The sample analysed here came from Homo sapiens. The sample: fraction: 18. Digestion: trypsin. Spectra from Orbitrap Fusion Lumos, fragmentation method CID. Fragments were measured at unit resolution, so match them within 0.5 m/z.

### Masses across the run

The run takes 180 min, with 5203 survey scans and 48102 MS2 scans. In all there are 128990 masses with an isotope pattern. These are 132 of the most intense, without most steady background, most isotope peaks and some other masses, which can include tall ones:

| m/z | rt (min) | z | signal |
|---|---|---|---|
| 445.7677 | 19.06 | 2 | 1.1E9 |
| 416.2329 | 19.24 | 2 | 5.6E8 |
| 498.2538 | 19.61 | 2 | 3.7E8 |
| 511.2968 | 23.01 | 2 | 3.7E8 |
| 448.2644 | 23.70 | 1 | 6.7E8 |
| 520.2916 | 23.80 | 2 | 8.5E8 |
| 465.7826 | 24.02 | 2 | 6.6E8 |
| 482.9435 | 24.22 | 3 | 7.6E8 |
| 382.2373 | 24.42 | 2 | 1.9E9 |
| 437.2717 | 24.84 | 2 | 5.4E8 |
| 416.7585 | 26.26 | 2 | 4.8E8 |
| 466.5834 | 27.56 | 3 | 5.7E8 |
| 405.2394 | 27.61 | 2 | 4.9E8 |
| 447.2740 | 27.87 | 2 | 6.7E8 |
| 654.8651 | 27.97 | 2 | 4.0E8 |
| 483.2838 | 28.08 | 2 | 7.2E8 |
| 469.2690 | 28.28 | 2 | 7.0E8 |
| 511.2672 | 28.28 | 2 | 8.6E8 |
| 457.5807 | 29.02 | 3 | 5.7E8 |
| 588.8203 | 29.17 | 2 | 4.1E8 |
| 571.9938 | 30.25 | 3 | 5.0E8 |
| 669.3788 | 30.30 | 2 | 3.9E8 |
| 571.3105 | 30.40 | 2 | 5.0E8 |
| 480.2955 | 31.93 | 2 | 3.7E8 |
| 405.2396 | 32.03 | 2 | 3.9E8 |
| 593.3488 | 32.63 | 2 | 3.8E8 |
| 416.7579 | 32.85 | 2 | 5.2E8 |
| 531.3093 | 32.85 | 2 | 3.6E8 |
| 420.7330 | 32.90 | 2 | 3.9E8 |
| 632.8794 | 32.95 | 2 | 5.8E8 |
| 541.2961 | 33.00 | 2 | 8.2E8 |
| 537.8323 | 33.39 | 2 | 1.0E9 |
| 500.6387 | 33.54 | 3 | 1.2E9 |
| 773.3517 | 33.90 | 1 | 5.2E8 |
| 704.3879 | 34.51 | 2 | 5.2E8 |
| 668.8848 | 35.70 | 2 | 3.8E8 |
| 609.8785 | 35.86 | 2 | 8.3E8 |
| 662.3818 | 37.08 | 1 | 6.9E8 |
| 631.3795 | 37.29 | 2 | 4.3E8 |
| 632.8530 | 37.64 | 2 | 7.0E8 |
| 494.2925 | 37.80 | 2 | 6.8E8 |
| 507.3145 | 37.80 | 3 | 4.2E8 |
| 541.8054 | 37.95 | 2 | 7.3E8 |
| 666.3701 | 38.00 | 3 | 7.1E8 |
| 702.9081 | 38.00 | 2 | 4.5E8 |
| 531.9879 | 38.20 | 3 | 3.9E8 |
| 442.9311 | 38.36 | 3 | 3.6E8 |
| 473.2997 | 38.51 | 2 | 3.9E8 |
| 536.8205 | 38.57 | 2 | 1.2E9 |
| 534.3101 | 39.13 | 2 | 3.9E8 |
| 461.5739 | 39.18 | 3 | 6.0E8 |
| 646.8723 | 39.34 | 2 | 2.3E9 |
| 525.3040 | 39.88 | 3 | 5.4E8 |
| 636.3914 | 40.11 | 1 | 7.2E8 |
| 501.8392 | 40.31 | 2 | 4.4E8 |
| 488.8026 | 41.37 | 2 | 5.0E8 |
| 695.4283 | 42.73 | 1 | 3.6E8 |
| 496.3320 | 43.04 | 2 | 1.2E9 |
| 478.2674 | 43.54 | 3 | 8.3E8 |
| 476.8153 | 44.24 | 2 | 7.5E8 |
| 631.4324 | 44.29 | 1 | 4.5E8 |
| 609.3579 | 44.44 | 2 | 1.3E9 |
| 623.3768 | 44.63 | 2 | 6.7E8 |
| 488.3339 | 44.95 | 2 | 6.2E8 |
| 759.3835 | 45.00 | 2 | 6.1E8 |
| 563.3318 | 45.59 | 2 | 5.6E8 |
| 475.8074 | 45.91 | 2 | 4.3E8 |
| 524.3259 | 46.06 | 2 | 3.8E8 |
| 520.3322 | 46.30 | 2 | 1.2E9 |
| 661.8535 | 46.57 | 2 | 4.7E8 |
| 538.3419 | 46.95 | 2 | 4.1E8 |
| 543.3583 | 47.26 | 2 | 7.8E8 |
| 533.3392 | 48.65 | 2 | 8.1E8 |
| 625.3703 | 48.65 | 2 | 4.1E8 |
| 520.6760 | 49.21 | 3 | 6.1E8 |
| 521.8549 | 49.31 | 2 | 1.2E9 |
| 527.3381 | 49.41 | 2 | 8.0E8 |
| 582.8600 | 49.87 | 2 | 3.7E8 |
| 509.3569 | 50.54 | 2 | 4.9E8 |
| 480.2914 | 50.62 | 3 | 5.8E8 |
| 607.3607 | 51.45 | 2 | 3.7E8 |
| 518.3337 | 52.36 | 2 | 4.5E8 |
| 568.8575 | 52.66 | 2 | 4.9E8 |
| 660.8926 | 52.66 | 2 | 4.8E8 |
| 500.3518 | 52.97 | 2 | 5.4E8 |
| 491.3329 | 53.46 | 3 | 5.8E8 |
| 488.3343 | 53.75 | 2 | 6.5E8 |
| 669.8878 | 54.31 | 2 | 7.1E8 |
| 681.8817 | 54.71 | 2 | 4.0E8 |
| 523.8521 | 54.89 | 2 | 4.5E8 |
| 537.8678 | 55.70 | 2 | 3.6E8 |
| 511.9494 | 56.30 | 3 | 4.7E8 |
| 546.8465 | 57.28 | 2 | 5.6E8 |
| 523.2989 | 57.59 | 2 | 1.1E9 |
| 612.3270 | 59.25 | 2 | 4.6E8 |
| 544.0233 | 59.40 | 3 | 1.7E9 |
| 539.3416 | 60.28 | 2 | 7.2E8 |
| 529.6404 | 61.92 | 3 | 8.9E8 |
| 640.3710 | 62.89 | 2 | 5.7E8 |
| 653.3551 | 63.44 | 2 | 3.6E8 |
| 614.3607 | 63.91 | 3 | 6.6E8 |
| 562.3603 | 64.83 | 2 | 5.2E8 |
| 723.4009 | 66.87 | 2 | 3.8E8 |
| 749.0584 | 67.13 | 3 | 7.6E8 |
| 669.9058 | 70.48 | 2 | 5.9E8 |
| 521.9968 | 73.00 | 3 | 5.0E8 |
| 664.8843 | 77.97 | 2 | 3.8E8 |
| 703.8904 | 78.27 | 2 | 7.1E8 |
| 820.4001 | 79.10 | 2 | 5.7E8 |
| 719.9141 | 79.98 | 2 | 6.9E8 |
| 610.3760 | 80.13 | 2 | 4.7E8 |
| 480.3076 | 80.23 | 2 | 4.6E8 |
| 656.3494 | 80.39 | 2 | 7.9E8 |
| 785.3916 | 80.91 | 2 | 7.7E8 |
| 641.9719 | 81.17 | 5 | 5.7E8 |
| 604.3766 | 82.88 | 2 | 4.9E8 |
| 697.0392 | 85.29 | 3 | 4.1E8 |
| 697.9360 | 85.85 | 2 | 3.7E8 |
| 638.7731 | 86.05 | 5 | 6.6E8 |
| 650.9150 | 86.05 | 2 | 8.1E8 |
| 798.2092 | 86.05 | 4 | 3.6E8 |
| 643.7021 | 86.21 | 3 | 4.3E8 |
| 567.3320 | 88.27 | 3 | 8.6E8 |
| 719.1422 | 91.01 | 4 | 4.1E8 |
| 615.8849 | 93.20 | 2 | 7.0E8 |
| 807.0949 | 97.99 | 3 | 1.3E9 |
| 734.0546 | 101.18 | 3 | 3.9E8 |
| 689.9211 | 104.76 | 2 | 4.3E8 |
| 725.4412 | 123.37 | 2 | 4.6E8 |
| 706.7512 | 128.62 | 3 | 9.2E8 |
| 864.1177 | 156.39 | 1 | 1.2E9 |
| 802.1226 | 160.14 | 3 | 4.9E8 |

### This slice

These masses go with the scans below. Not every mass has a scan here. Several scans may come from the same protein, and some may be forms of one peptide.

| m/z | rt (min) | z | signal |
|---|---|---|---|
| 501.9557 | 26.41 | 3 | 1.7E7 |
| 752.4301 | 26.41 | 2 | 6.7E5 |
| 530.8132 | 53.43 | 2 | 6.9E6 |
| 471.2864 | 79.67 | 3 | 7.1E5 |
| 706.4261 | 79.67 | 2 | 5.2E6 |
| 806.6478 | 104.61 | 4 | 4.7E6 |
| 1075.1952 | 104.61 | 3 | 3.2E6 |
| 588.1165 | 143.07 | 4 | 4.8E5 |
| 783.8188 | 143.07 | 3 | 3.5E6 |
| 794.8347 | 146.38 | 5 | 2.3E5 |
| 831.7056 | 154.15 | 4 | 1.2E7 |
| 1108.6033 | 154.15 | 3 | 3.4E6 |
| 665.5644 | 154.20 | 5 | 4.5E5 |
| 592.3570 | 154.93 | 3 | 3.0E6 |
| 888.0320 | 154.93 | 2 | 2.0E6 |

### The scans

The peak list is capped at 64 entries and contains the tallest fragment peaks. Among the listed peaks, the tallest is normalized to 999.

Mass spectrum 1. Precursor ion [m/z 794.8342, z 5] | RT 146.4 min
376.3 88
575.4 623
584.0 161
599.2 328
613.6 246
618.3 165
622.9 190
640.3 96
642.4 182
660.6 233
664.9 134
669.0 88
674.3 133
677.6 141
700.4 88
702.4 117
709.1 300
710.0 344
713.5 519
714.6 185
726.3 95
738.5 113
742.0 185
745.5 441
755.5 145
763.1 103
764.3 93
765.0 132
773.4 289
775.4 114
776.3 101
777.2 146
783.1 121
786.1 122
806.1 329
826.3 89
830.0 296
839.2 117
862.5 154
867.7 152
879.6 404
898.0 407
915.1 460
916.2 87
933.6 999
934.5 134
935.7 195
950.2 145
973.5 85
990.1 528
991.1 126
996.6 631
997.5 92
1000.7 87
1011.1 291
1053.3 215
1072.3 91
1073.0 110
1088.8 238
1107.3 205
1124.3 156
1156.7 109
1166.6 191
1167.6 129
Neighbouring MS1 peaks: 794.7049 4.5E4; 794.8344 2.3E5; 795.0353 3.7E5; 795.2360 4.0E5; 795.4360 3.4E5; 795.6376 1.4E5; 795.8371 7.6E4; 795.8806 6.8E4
Candidate sequences:
- (tmt)-AVELPEK(tmt)QEQLAAIYAVLEHLPEANHNSLER (99%)
Protein: Unconventional myosin-IXb (MYO9B, Q13459)
Peak labels:
376.3 88 n/a
575.4 623 n/a
584.0 161 n/a
599.2 328 n/a
613.6 246 b7^2
618.3 165 y5
622.9 190 n/a
640.3 96 n/a
642.4 182 b4
660.6 233 n/a
664.9 134 n/a
669.0 88 n/a
674.3 133 n/a
677.6 141 b8^2
700.4 88 n/a
702.4 117 n/a
709.1 300 y12^2
710.0 344 n/a
713.5 519 n/a
714.6 185 n/a
726.3 95 n/a
738.5 113 n/a
742.0 185 b9^2
745.5 441 n/a
755.5 145 y6
763.1 103 n/a
764.3 93 n/a
765.0 132 n/a
773.4 289 n/a
775.4 114 n/a
776.3 101 n/a
777.2 146 n/a
783.1 121 n/a
786.1 122 n/a
806.1 329 b10^2
826.3 89 n/a
830.0 296 n/a
839.2 117 n/a
862.5 154 b11^2
867.7 152 n/a
879.6 404 y15^2
898.0 407 b12^2 or b20^3
915.1 460 y16^2
916.2 87 n/a
933.6 999 b13^2
934.5 134 n/a
935.7 195 n/a
950.2 145 n/a
973.5 85 n/a
990.1 528 b14^2
991.1 126 n/a
996.6 631 y17^2
997.5 92 n/a
1000.7 87 n/a
1011.1 291 n/a
1053.3 215 y18^2
1072.3 91 n/a
1073.0 110 n/a
1088.8 238 y19^2
1107.3 205 b16^2
1124.3 156 y20^2
1156.7 109 n/a
1166.6 191 y10
1167.6 129 y10 M+1

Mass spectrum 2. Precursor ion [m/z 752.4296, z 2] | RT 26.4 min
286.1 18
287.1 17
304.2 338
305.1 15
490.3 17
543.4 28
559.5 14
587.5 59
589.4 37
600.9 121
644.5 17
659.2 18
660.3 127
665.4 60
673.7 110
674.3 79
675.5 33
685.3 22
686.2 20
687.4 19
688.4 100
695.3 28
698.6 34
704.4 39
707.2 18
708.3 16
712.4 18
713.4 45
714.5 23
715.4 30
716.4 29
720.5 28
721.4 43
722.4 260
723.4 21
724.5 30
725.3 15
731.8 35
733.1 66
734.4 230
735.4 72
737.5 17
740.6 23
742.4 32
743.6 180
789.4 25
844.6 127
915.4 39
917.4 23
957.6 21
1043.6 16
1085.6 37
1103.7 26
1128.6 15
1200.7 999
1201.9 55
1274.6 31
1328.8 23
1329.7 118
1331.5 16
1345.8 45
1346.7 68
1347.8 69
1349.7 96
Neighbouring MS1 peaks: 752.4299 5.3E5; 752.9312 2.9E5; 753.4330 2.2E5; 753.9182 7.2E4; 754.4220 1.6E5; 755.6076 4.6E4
Candidate sequences:
- (tmt)-K(tmt)QELQDER (99%)
Protein: Rho-associated protein kinase 2 (ROCK2, O75116)
Peak labels:
286.1 18 n/a
287.1 17 n/a
304.2 338 y2
305.1 15 n/a
490.3 17 n/a
543.4 28 n/a
559.5 14 n/a
587.5 59 b1
589.4 37 n/a
600.9 121 b6^2
644.5 17 n/a
659.2 18 n/a
660.3 127 y5
665.4 60 n/a
673.7 110 n/a
674.3 79 n/a
675.5 33 n/a
685.3 22 n/a
686.2 20 n/a
687.4 19 n/a
688.4 100 n/a
695.3 28 n/a
698.6 34 n/a
704.4 39 n/a
707.2 18 n/a
708.3 16 n/a
712.4 18 n/a
713.4 45 n/a
714.5 23 n/a
715.4 30 b2
716.4 29 n/a
720.5 28 n/a
721.4 43 n/a
722.4 260 n/a
723.4 21 n/a
724.5 30 n/a
725.3 15 n/a
731.8 35 n/a
733.1 66 n/a
734.4 230 n/a
735.4 72 n/a
737.5 17 n/a
740.6 23 n/a
742.4 32 n/a
743.6 180 precursor-H2O^2
789.4 25 y6
844.6 127 b3
915.4 39 n/a
917.4 23 y7
957.6 21 b4
1043.6 16 n/a
1085.6 37 b5
1103.7 26 n/a
1128.6 15 n/a
1200.7 999 b6
1201.9 55 n/a
1274.6 31 n/a
1328.8 23 n/a
1329.7 118 b7
1331.5 16 n/a
1345.8 45 n/a
1346.7 68 n/a
1347.8 69 n/a
1349.7 96 n/a

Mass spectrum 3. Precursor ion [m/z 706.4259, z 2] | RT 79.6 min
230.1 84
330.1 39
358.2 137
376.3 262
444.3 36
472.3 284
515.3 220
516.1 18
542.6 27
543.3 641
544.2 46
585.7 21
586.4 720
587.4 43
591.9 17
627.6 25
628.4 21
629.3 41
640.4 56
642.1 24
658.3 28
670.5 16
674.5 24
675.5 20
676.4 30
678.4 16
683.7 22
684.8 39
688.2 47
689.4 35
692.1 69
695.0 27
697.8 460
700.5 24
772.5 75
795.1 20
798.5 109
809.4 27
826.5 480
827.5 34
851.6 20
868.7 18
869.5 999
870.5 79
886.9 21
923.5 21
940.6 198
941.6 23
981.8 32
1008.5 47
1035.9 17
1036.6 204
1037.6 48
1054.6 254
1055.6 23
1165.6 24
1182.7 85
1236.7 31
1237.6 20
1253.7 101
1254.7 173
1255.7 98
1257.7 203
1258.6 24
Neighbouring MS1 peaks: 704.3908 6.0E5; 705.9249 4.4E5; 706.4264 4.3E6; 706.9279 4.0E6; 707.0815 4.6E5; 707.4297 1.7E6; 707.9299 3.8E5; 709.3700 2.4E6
Candidate sequences:
- (tmt)-QNAPWPLK(tmt) (99%)
Protein: Unconventional myosin-IXb (MYO9B, Q13459)
Peak labels:
230.1 84 n/a
330.1 39 a1
358.2 137 b1
376.3 262 y1
444.3 36 a2
472.3 284 b2
515.3 220 a3
516.1 18 n/a
542.6 27 n/a
543.3 641 b3
544.2 46 b3 M+1
585.7 21 n/a
586.4 720 y3
587.4 43 y3 M+1
591.9 17 n/a
627.6 25 n/a
628.4 21 n/a
629.3 41 n/a
640.4 56 b4
642.1 24 n/a
658.3 28 n/a
670.5 16 n/a
674.5 24 n/a
675.5 20 n/a
676.4 30 n/a
678.4 16 n/a
683.7 22 n/a
684.8 39 n/a
688.2 47 n/a
689.4 35 n/a
692.1 69 n/a
695.0 27 n/a
697.8 460 precursor-H2O^2
700.5 24 n/a
772.5 75 y4
795.1 20 n/a
798.5 109 a5
809.4 27 b5-NH3
826.5 480 b5
827.5 34 b5 M+1
851.6 20 y5-H2O
868.7 18 n/a
869.5 999 y5
870.5 79 y5 M+1
886.9 21 n/a
923.5 21 n/a
940.6 198 y6
941.6 23 y6 M+1
981.8 32 n/a
1008.5 47 n/a
1035.9 17 n/a
1036.6 204 b7
1037.6 48 n/a
1054.6 254 y7
1055.6 23 y7 M+1
1165.6 24 n/a
1182.7 85 n/a
1236.7 31 n/a
1237.6 20 n/a
1253.7 101 n/a
1254.7 173 n/a
1255.7 98 n/a
1257.7 203 n/a
1258.6 24 n/a

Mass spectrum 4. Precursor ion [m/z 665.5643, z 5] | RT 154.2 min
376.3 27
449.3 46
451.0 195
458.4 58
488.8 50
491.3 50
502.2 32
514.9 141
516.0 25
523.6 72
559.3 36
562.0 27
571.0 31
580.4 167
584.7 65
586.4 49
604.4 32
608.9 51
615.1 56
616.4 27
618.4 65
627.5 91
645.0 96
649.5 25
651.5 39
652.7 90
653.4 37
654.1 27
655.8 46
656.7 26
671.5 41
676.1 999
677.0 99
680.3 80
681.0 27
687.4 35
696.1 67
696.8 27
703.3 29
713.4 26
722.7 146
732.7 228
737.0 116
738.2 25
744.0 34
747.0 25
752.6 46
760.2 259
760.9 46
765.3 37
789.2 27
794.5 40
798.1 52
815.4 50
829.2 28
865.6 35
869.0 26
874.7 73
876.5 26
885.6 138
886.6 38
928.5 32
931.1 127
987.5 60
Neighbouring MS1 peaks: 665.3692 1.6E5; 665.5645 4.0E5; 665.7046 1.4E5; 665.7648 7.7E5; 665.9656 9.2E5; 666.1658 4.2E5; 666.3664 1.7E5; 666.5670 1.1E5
Candidate sequences:
- (tmt)-DGNASGTTLLEALDC(cam)ILPPTRPTDK(tmt)PL (99%)
Protein: Elongation factor 1-alpha 1 (EEF1A1, P68104) (or a close relative)
Peak labels:
376.3 27 n/a
449.3 46 n/a
451.0 195 n/a
458.4 58 n/a
488.8 50 n/a
491.3 50 n/a
502.2 32 n/a
514.9 141 n/a
516.0 25 n/a
523.6 72 n/a
559.3 36 n/a
562.0 27 n/a
571.0 31 n/a
580.4 167 n/a
584.7 65 n/a
586.4 49 y3
604.4 32 n/a
608.9 51 n/a
615.1 56 n/a
616.4 27 n/a
618.4 65 n/a
627.5 91 y9^2
645.0 96 b11^2
649.5 25 n/a
651.5 39 n/a
652.7 90 n/a
653.4 37 n/a
654.1 27 n/a
655.8 46 n/a
656.7 26 n/a
671.5 41 n/a
676.1 999 y10^2
677.0 99 n/a
680.3 80 n/a
681.0 27 n/a
687.4 35 n/a
696.1 67 n/a
696.8 27 n/a
703.3 29 n/a
713.4 26 n/a
722.7 146 y17^3
732.7 228 y11^2
737.0 116 b13^2
738.2 25 n/a
744.0 34 n/a
747.0 25 n/a
752.6 46 n/a
760.2 259 y18^3
760.9 46 n/a
765.3 37 n/a
789.2 27 n/a
794.5 40 n/a
798.1 52 n/a
815.4 50 n/a
829.2 28 n/a
865.6 35 n/a
869.0 26 n/a
874.7 73 n/a
876.5 26 n/a
885.6 138 n/a
886.6 38 n/a
928.5 32 n/a
931.1 127 b16^2
987.5 60 n/a

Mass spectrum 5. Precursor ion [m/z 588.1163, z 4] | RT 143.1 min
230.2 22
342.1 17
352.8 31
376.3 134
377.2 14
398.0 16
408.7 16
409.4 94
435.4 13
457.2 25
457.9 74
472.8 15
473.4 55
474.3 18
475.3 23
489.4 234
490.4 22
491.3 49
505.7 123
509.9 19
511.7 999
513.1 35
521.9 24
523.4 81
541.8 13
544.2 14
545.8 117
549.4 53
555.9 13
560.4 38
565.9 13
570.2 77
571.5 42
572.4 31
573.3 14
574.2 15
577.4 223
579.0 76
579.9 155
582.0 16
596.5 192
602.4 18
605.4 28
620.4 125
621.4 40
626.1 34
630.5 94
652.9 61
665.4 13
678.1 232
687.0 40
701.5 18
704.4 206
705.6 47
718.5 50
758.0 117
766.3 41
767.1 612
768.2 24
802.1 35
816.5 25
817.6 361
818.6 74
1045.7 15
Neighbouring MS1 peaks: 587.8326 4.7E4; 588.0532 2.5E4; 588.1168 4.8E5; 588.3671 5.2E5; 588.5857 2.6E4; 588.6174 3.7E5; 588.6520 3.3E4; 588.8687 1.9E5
Candidate sequences:
- (tmt)-VIYVLPMLTIK(tmt)EDK(tmt) (99%)
Protein: Leucine--tRNA ligase, cytoplasmic (LARS1, Q9P2J5)
Peak labels:
230.2 22 n/a
342.1 17 n/a
352.8 31 n/a
376.3 134 y1
377.2 14 y1 M+1
398.0 16 n/a
408.7 16 n/a
409.4 94 b5^2
435.4 13 n/a
457.2 25 n/a
457.9 74 n/a
472.8 15 n/a
473.4 55 n/a
474.3 18 n/a
475.3 23 n/a
489.4 234 y4^2
490.4 22 n/a
491.3 49 y2
505.7 123 n/a
509.9 19 n/a
511.7 999 y9^3
513.1 35 n/a
521.9 24 n/a
523.4 81 b7^2
541.8 13 n/a
544.2 14 n/a
545.8 117 y5^2
549.4 53 n/a
555.9 13 n/a
560.4 38 n/a
565.9 13 n/a
570.2 77 n/a
571.5 42 n/a
572.4 31 n/a
573.3 14 n/a
574.2 15 n/a
577.4 223 a3
579.0 76 n/a
579.9 155 b8^2
582.0 16 n/a
596.5 192 y6^2
602.4 18 n/a
605.4 28 b3
620.4 125 y3
621.4 40 n/a
626.1 34 n/a
630.5 94 b9^2
652.9 61 y7^2
665.4 13 n/a
678.1 232 b10-H2O^2
687.0 40 b10^2
701.5 18 n/a
704.4 206 b4
705.6 47 b4 M+1
718.5 50 y8^2
758.0 117 y9-H2O^2
766.3 41 n/a
767.1 612 y9^2
768.2 24 n/a
802.1 35 n/a
816.5 25 n/a
817.6 361 b5
818.6 74 b5 M+1
1045.7 15 b7

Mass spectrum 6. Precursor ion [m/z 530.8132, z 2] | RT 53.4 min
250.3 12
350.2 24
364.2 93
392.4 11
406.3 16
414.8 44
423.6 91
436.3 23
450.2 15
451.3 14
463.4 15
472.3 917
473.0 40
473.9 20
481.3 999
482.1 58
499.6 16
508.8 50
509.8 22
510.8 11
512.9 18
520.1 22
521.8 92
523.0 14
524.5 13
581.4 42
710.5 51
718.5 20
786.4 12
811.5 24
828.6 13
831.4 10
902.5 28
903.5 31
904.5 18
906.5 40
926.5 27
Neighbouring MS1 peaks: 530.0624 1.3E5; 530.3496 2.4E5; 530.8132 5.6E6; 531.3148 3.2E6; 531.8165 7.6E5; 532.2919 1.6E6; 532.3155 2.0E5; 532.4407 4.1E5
Candidate sequences:
- (tmt)-LRVETDV (99%)
Protein: Rho guanine nucleotide exchange factor 16 (ARHGEF16, Q5VV41)
Peak labels:
250.3 12 n/a
350.2 24 n/a
364.2 93 b4^2
392.4 11 n/a
406.3 16 n/a
414.8 44 b5^2
423.6 91 n/a
436.3 23 n/a
450.2 15 n/a
451.3 14 n/a
463.4 15 n/a
472.3 917 b6^2
473.0 40 n/a
473.9 20 n/a
481.3 999 b2-H2O
482.1 58 b2-H2O M+1
499.6 16 n/a
508.8 50 n/a
509.8 22 n/a
510.8 11 n/a
512.9 18 n/a
520.1 22 n/a
521.8 92 precursor-H2O^2
523.0 14 n/a
524.5 13 n/a
581.4 42 b3-NH3
710.5 51 b4-NH3
718.5 20 y6
786.4 12 n/a
811.5 24 b5-NH3
828.6 13 n/a
831.4 10 n/a
902.5 28 n/a
903.5 31 n/a
904.5 18 n/a
906.5 40 n/a
926.5 27 b6-NH3

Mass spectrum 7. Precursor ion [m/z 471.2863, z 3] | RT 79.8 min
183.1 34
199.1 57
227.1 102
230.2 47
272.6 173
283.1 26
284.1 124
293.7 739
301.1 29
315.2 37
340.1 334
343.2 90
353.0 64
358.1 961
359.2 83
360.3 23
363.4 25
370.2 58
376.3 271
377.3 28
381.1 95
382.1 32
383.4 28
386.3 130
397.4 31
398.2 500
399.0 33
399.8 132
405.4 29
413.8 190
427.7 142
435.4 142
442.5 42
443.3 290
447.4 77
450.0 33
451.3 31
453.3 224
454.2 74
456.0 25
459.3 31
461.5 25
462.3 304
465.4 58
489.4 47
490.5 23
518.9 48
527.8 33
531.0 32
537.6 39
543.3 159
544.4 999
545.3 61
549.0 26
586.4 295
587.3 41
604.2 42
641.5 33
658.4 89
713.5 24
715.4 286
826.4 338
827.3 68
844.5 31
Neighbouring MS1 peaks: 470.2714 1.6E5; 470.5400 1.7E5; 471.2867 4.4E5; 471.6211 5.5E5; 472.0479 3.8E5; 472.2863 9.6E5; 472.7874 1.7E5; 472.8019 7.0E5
The same neutral mass as scan 3, at another charge and at about the same time. The peaks in common include scan 3's b1, b3, b5, y1 and y3.
Candidate sequences:
- (tmt)-QNAPWPLK(tmt) (99%)
Protein: Unconventional myosin-IXb (MYO9B, Q13459)
Peak labels:
183.1 34 n/a
199.1 57 n/a
227.1 102 n/a
230.2 47 n/a
272.6 173 n/a
283.1 26 n/a
284.1 124 n/a
293.7 739 y3^2
301.1 29 n/a
315.2 37 n/a
340.1 334 n/a
343.2 90 n/a
353.0 64 n/a
358.1 961 b1
359.2 83 b1 M+1
360.3 23 n/a
363.4 25 n/a
370.2 58 n/a
376.3 271 y1
377.3 28 y1 M+1
381.1 95 n/a
382.1 32 n/a
383.4 28 n/a
386.3 130 n/a
397.4 31 n/a
398.2 500 n/a
399.0 33 n/a
399.8 132 n/a
405.4 29 n/a
413.8 190 b5^2
427.7 142 n/a
435.4 142 y5^2
442.5 42 n/a
443.3 290 n/a
447.4 77 n/a
450.0 33 n/a
451.3 31 n/a
453.3 224 b6-H2O^2
454.2 74 n/a
456.0 25 n/a
459.3 31 n/a
461.5 25 n/a
462.3 304 b6^2
465.4 58 n/a
489.4 47 y2
490.5 23 n/a
518.9 48 n/a
527.8 33 n/a
531.0 32 n/a
537.6 39 n/a
543.3 159 b3
544.4 999 n/a
545.3 61 n/a
549.0 26 n/a
586.4 295 y3
587.3 41 y3 M+1
604.2 42 n/a
641.5 33 n/a
658.4 89 n/a
713.5 24 n/a
715.4 286 n/a
826.4 338 b5
827.3 68 b5 M+1
844.5 31 n/a

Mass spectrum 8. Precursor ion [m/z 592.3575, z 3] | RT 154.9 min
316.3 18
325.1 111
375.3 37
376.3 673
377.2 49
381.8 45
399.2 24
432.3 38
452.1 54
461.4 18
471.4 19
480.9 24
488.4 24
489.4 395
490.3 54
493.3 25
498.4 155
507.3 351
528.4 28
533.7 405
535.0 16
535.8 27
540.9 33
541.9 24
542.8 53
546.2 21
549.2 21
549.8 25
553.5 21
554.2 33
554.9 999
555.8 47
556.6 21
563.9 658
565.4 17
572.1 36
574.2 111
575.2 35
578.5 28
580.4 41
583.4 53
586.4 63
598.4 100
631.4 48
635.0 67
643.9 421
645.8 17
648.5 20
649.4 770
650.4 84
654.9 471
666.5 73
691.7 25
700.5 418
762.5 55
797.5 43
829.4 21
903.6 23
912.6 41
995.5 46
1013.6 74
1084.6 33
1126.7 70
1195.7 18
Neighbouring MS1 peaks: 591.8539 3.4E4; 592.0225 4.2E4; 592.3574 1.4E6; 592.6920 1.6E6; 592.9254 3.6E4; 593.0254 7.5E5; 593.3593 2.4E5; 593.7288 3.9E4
Candidate sequences:
- (tmt)-LPLLMDTLC(cam)LK(tmt) (99%)
Protein: Rho guanine nucleotide exchange factor 16 (ARHGEF16, Q5VV41)
Peak labels:
316.3 18 n/a
325.1 111 y3^2
375.3 37 n/a
376.3 673 y1
377.2 49 y1 M+1
381.8 45 y4^2
399.2 24 n/a
432.3 38 y5^2
452.1 54 n/a
461.4 18 n/a
471.4 19 n/a
480.9 24 n/a
488.4 24 n/a
489.4 395 y2
490.3 54 y2 M+1
493.3 25 n/a
498.4 155 b7-H2O^2
507.3 351 b7^2
528.4 28 n/a
533.7 405 n/a
535.0 16 n/a
535.8 27 n/a
540.9 33 n/a
541.9 24 n/a
542.8 53 n/a
546.2 21 n/a
549.2 21 n/a
549.8 25 n/a
553.5 21 b3
554.2 33 n/a
554.9 999 b8-H2O^2
555.8 47 n/a
556.6 21 n/a
563.9 658 b8^2
565.4 17 n/a
572.1 36 n/a
574.2 111 n/a
575.2 35 n/a
578.5 28 n/a
580.4 41 n/a
583.4 53 n/a
586.4 63 n/a
598.4 100 n/a
631.4 48 y3-H2O
635.0 67 n/a
643.9 421 b9^2
645.8 17 n/a
648.5 20 b4-H2O
649.4 770 y3
650.4 84 y3 M+1
654.9 471 n/a
666.5 73 b4
691.7 25 n/a
700.5 418 b10^2
762.5 55 y4
797.5 43 b5
829.4 21 n/a
903.6 23 n/a
912.6 41 b6
995.5 46 n/a
1013.6 74 b7
1084.6 33 n/a
1126.7 70 b8
1195.7 18 n/a

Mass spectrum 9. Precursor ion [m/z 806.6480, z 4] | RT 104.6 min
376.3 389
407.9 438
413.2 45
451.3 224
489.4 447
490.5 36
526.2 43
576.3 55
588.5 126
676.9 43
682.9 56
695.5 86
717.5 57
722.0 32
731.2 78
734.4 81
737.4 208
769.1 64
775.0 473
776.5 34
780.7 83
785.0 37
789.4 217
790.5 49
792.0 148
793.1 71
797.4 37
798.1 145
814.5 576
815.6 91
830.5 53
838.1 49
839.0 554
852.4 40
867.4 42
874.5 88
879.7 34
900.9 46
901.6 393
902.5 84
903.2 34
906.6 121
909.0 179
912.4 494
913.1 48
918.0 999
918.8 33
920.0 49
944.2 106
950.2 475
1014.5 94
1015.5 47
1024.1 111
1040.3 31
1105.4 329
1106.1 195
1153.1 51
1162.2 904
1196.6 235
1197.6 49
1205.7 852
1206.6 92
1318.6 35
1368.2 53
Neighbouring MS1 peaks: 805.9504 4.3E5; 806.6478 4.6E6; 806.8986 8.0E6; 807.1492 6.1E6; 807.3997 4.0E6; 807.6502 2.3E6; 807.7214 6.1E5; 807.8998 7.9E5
Candidate sequences:
- (tmt)-MDETGMVHC(cam)DTAVGTPDYISPEVLK(tmt) (99%)
Protein: Rho-associated protein kinase 2 (ROCK2, O75116)
Peak labels:
376.3 389 y1
407.9 438 y5^2
413.2 45 n/a
451.3 224 y6^2
489.4 447 y2
490.5 36 y2 M+1
526.2 43 n/a
576.3 55 n/a
588.5 126 y3
676.9 43 n/a
682.9 56 n/a
695.5 86 y10^2
717.5 57 y4
722.0 32 n/a
731.2 78 n/a
734.4 81 n/a
737.4 208 n/a
769.1 64 n/a
775.0 473 n/a
776.5 34 n/a
780.7 83 n/a
785.0 37 n/a
789.4 217 b12^2
790.5 49 n/a
792.0 148 n/a
793.1 71 n/a
797.4 37 n/a
798.1 145 n/a
814.5 576 y5
815.6 91 y5 M+1
830.5 53 n/a
838.1 49 n/a
839.0 554 b13^2
852.4 40 n/a
867.4 42 b14^2
874.5 88 n/a
879.7 34 n/a
900.9 46 n/a
901.6 393 y6
902.5 84 y6 M+1
903.2 34 n/a
906.6 121 n/a
909.0 179 b15-H2O^2
912.4 494 n/a
913.1 48 n/a
918.0 999 b15^2
918.8 33 n/a
920.0 49 n/a
944.2 106 n/a
950.2 475 n/a
1014.5 94 y7
1015.5 47 y7 M+1
1024.1 111 b17^2
1040.3 31 n/a
1105.4 329 b18^2
1106.1 195 n/a
1153.1 51 b19-H2O^2
1162.2 904 b19^2
1196.6 235 b20-H2O^2
1197.6 49 n/a
1205.7 852 b20^2
1206.6 92 n/a
1318.6 35 b22^2
1368.2 53 b23^2

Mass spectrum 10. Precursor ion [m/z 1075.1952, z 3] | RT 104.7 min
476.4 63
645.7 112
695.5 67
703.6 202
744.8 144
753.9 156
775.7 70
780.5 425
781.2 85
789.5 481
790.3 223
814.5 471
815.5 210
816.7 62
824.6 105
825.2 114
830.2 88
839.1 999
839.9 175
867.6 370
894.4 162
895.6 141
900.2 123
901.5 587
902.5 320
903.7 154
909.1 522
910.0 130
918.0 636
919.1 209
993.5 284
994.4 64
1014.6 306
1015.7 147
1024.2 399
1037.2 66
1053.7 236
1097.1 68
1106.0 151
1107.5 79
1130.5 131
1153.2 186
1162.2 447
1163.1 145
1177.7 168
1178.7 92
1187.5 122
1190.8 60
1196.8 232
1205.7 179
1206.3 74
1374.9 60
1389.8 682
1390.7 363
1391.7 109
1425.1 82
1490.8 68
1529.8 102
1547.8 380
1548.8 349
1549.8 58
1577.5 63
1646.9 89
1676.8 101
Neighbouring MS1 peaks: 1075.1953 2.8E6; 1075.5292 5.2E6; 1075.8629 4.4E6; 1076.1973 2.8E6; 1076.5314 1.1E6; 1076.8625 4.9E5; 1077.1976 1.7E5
The same neutral mass as scan 9, at another charge and at about the same time. The peaks in common include that scan's b15^2, b17^2, b19^2, b20^2, y5, y6, y7 and y10^2.
Candidate sequences:
- (tmt)-MDETGMVHC(cam)DTAVGTPDYISPEVLK(tmt) (99%)
Protein: Rho-associated protein kinase 2 (ROCK2, O75116)
Peak labels:
476.4 63 n/a
645.7 112 b9^2
695.5 67 y10^2
703.6 202 b10^2
744.8 144 b11-H2O^2 or y18^3
753.9 156 b11^2
775.7 70 n/a
780.5 425 b12-H2O^2
781.2 85 n/a
789.5 481 b12^2
790.3 223 n/a
814.5 471 y5
815.5 210 y5 M+1
816.7 62 n/a
824.6 105 n/a
825.2 114 n/a
830.2 88 n/a
839.1 999 b13^2
839.9 175 n/a
867.6 370 b14^2
894.4 162 b6
895.6 141 n/a
900.2 123 n/a
901.5 587 y6
902.5 320 y6 M+1
903.7 154 n/a
909.1 522 b15-H2O^2
910.0 130 n/a
918.0 636 b15^2
919.1 209 n/a
993.5 284 b7
994.4 64 b7 M+1
1014.6 306 y7
1015.7 147 y7 M+1
1024.2 399 b17^2
1037.2 66 n/a
1053.7 236 n/a
1097.1 68 n/a
1106.0 151 n/a
1107.5 79 n/a
1130.5 131 b8
1153.2 186 b19-H2O^2
1162.2 447 b19^2
1163.1 145 n/a
1177.7 168 y8
1178.7 92 y8 M+1
1187.5 122 n/a
1190.8 60 n/a
1196.8 232 b20-H2O^2
1205.7 179 b20^2
1206.3 74 n/a
1374.9 60 y23^2
1389.8 682 y10
1390.7 363 y10 M+1
1391.7 109 n/a
1425.1 82 b24^2
1490.8 68 y11
1529.8 102 y12-H2O
1547.8 380 y12
1548.8 349 y12 M+1
1549.8 58 n/a
1577.5 63 b12
1646.9 89 y13
1676.8 101 b13

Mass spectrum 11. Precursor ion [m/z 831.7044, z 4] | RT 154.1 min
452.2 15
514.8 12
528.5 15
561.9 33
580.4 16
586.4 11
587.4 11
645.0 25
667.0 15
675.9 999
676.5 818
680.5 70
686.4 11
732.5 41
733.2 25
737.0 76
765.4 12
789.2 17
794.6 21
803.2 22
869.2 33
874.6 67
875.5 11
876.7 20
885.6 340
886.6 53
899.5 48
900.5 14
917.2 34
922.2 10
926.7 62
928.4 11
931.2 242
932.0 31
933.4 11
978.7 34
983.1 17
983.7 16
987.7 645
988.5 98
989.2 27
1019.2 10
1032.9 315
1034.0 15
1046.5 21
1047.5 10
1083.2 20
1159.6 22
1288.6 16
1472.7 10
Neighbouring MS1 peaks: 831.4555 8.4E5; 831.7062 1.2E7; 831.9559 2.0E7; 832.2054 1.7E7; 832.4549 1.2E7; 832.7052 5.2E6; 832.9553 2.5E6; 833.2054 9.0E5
Same neutral mass as scan 4, in a different charge state and at about the same time. Shared peaks include scan 4's b13^2, b16^2, y10^2 and y11^2.
Candidate sequences:
- (tmt)-DGNASGTTLLEALDC(cam)ILPPTRPTDK(tmt)PL (99%)
Protein: Elongation factor 1-alpha 1 (EEF1A1, P68104) (or a close relative)
Peak labels:
452.2 15 n/a
514.8 12 n/a
528.5 15 n/a
561.9 33 n/a
580.4 16 n/a
586.4 11 n/a
587.4 11 n/a
645.0 25 n/a
667.0 15 n/a
675.9 999 y10^2
676.5 818 n/a
680.5 70 n/a
686.4 11 n/a
732.5 41 y11^2
733.2 25 n/a
737.0 76 b13^2
765.4 12 n/a
789.2 17 n/a
794.6 21 b14^2
803.2 22 n/a
869.2 33 y13^2
874.6 67 b15^2
875.5 11 n/a
876.7 20 n/a
885.6 340 n/a
886.6 53 n/a
899.5 48 y6
900.5 14 y6 M+1
917.2 34 n/a
922.2 10 n/a
926.7 62 y14^2
928.4 11 n/a
931.2 242 b16^2
932.0 31 n/a
933.4 11 n/a
978.7 34 b17-H2O^2
983.1 17 n/a
983.7 16 n/a
987.7 645 b17^2
988.5 98 n/a
989.2 27 n/a
1019.2 10 n/a
1032.9 315 b25^3
1034.0 15 n/a
1046.5 21 b9
1047.5 10 b9 M+1
1083.2 20 y17^2
1159.6 22 b10
1288.6 16 n/a
1472.7 10 b13

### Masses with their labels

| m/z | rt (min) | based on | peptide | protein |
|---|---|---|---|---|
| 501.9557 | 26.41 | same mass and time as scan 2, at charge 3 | (tmt)-K(tmt)QELQDER | ROCK2 |
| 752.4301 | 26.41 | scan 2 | (tmt)-K(tmt)QELQDER | ROCK2 |
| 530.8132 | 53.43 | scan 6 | (tmt)-LRVETDV | ARHGEF16 |
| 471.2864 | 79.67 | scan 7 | (tmt)-QNAPWPLK(tmt) | MYO9B |
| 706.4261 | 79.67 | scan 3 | (tmt)-QNAPWPLK(tmt) | MYO9B |
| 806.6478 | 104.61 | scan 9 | (tmt)-MDETGMVHC(cam)DTAVGTPDYISPEVLK(tmt) | ROCK2 |
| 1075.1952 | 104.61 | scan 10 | (tmt)-MDETGMVHC(cam)DTAVGTPDYISPEVLK(tmt) | ROCK2 |
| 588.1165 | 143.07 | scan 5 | (tmt)-VIYVLPMLTIK(tmt)EDK(tmt) | LARS1 |
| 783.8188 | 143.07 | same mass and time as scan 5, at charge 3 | (tmt)-VIYVLPMLTIK(tmt)EDK(tmt) | LARS1 |
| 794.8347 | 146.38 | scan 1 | (tmt)-AVELPEK(tmt)QEQLAAIYAVLEHLPEANHNSLER | MYO9B |
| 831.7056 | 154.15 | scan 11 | (tmt)-DGNASGTTLLEALDC(cam)ILPPTRPTDK(tmt)PL | EEF1A1 (or a close relative) |
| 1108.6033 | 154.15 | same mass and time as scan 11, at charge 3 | (tmt)-DGNASGTTLLEALDC(cam)ILPPTRPTDK(tmt)PL | EEF1A1 (or a close relative) |
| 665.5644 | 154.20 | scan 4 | (tmt)-DGNASGTTLLEALDC(cam)ILPPTRPTDK(tmt)PL | EEF1A1 (or a close relative) |
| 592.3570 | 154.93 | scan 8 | (tmt)-LPLLMDTLC(cam)LK(tmt) | ARHGEF16 |
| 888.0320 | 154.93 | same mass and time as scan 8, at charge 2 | (tmt)-LPLLMDTLC(cam)LK(tmt) | ARHGEF16 |

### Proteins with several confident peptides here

- Scans 1, 3 and 7: 2 peptides of Unconventional myosin-IXb (MYO9B, Q13459). These scans cover residues 1794-1824 and 1914-1921 of its 2157 residues.
- Scans 2, 9 and 10: 2 peptides of Rho-associated protein kinase 2 (ROCK2, O75116). These scans cover residues 239-263 and 901-908 of its 1388 residues.
- Scans 6 and 8: 2 peptides of Rho guanine nucleotide exchange factor 16 (ARHGEF16, Q5VV41). These scans cover residues 430-440 and 703-709 of its 709 residues.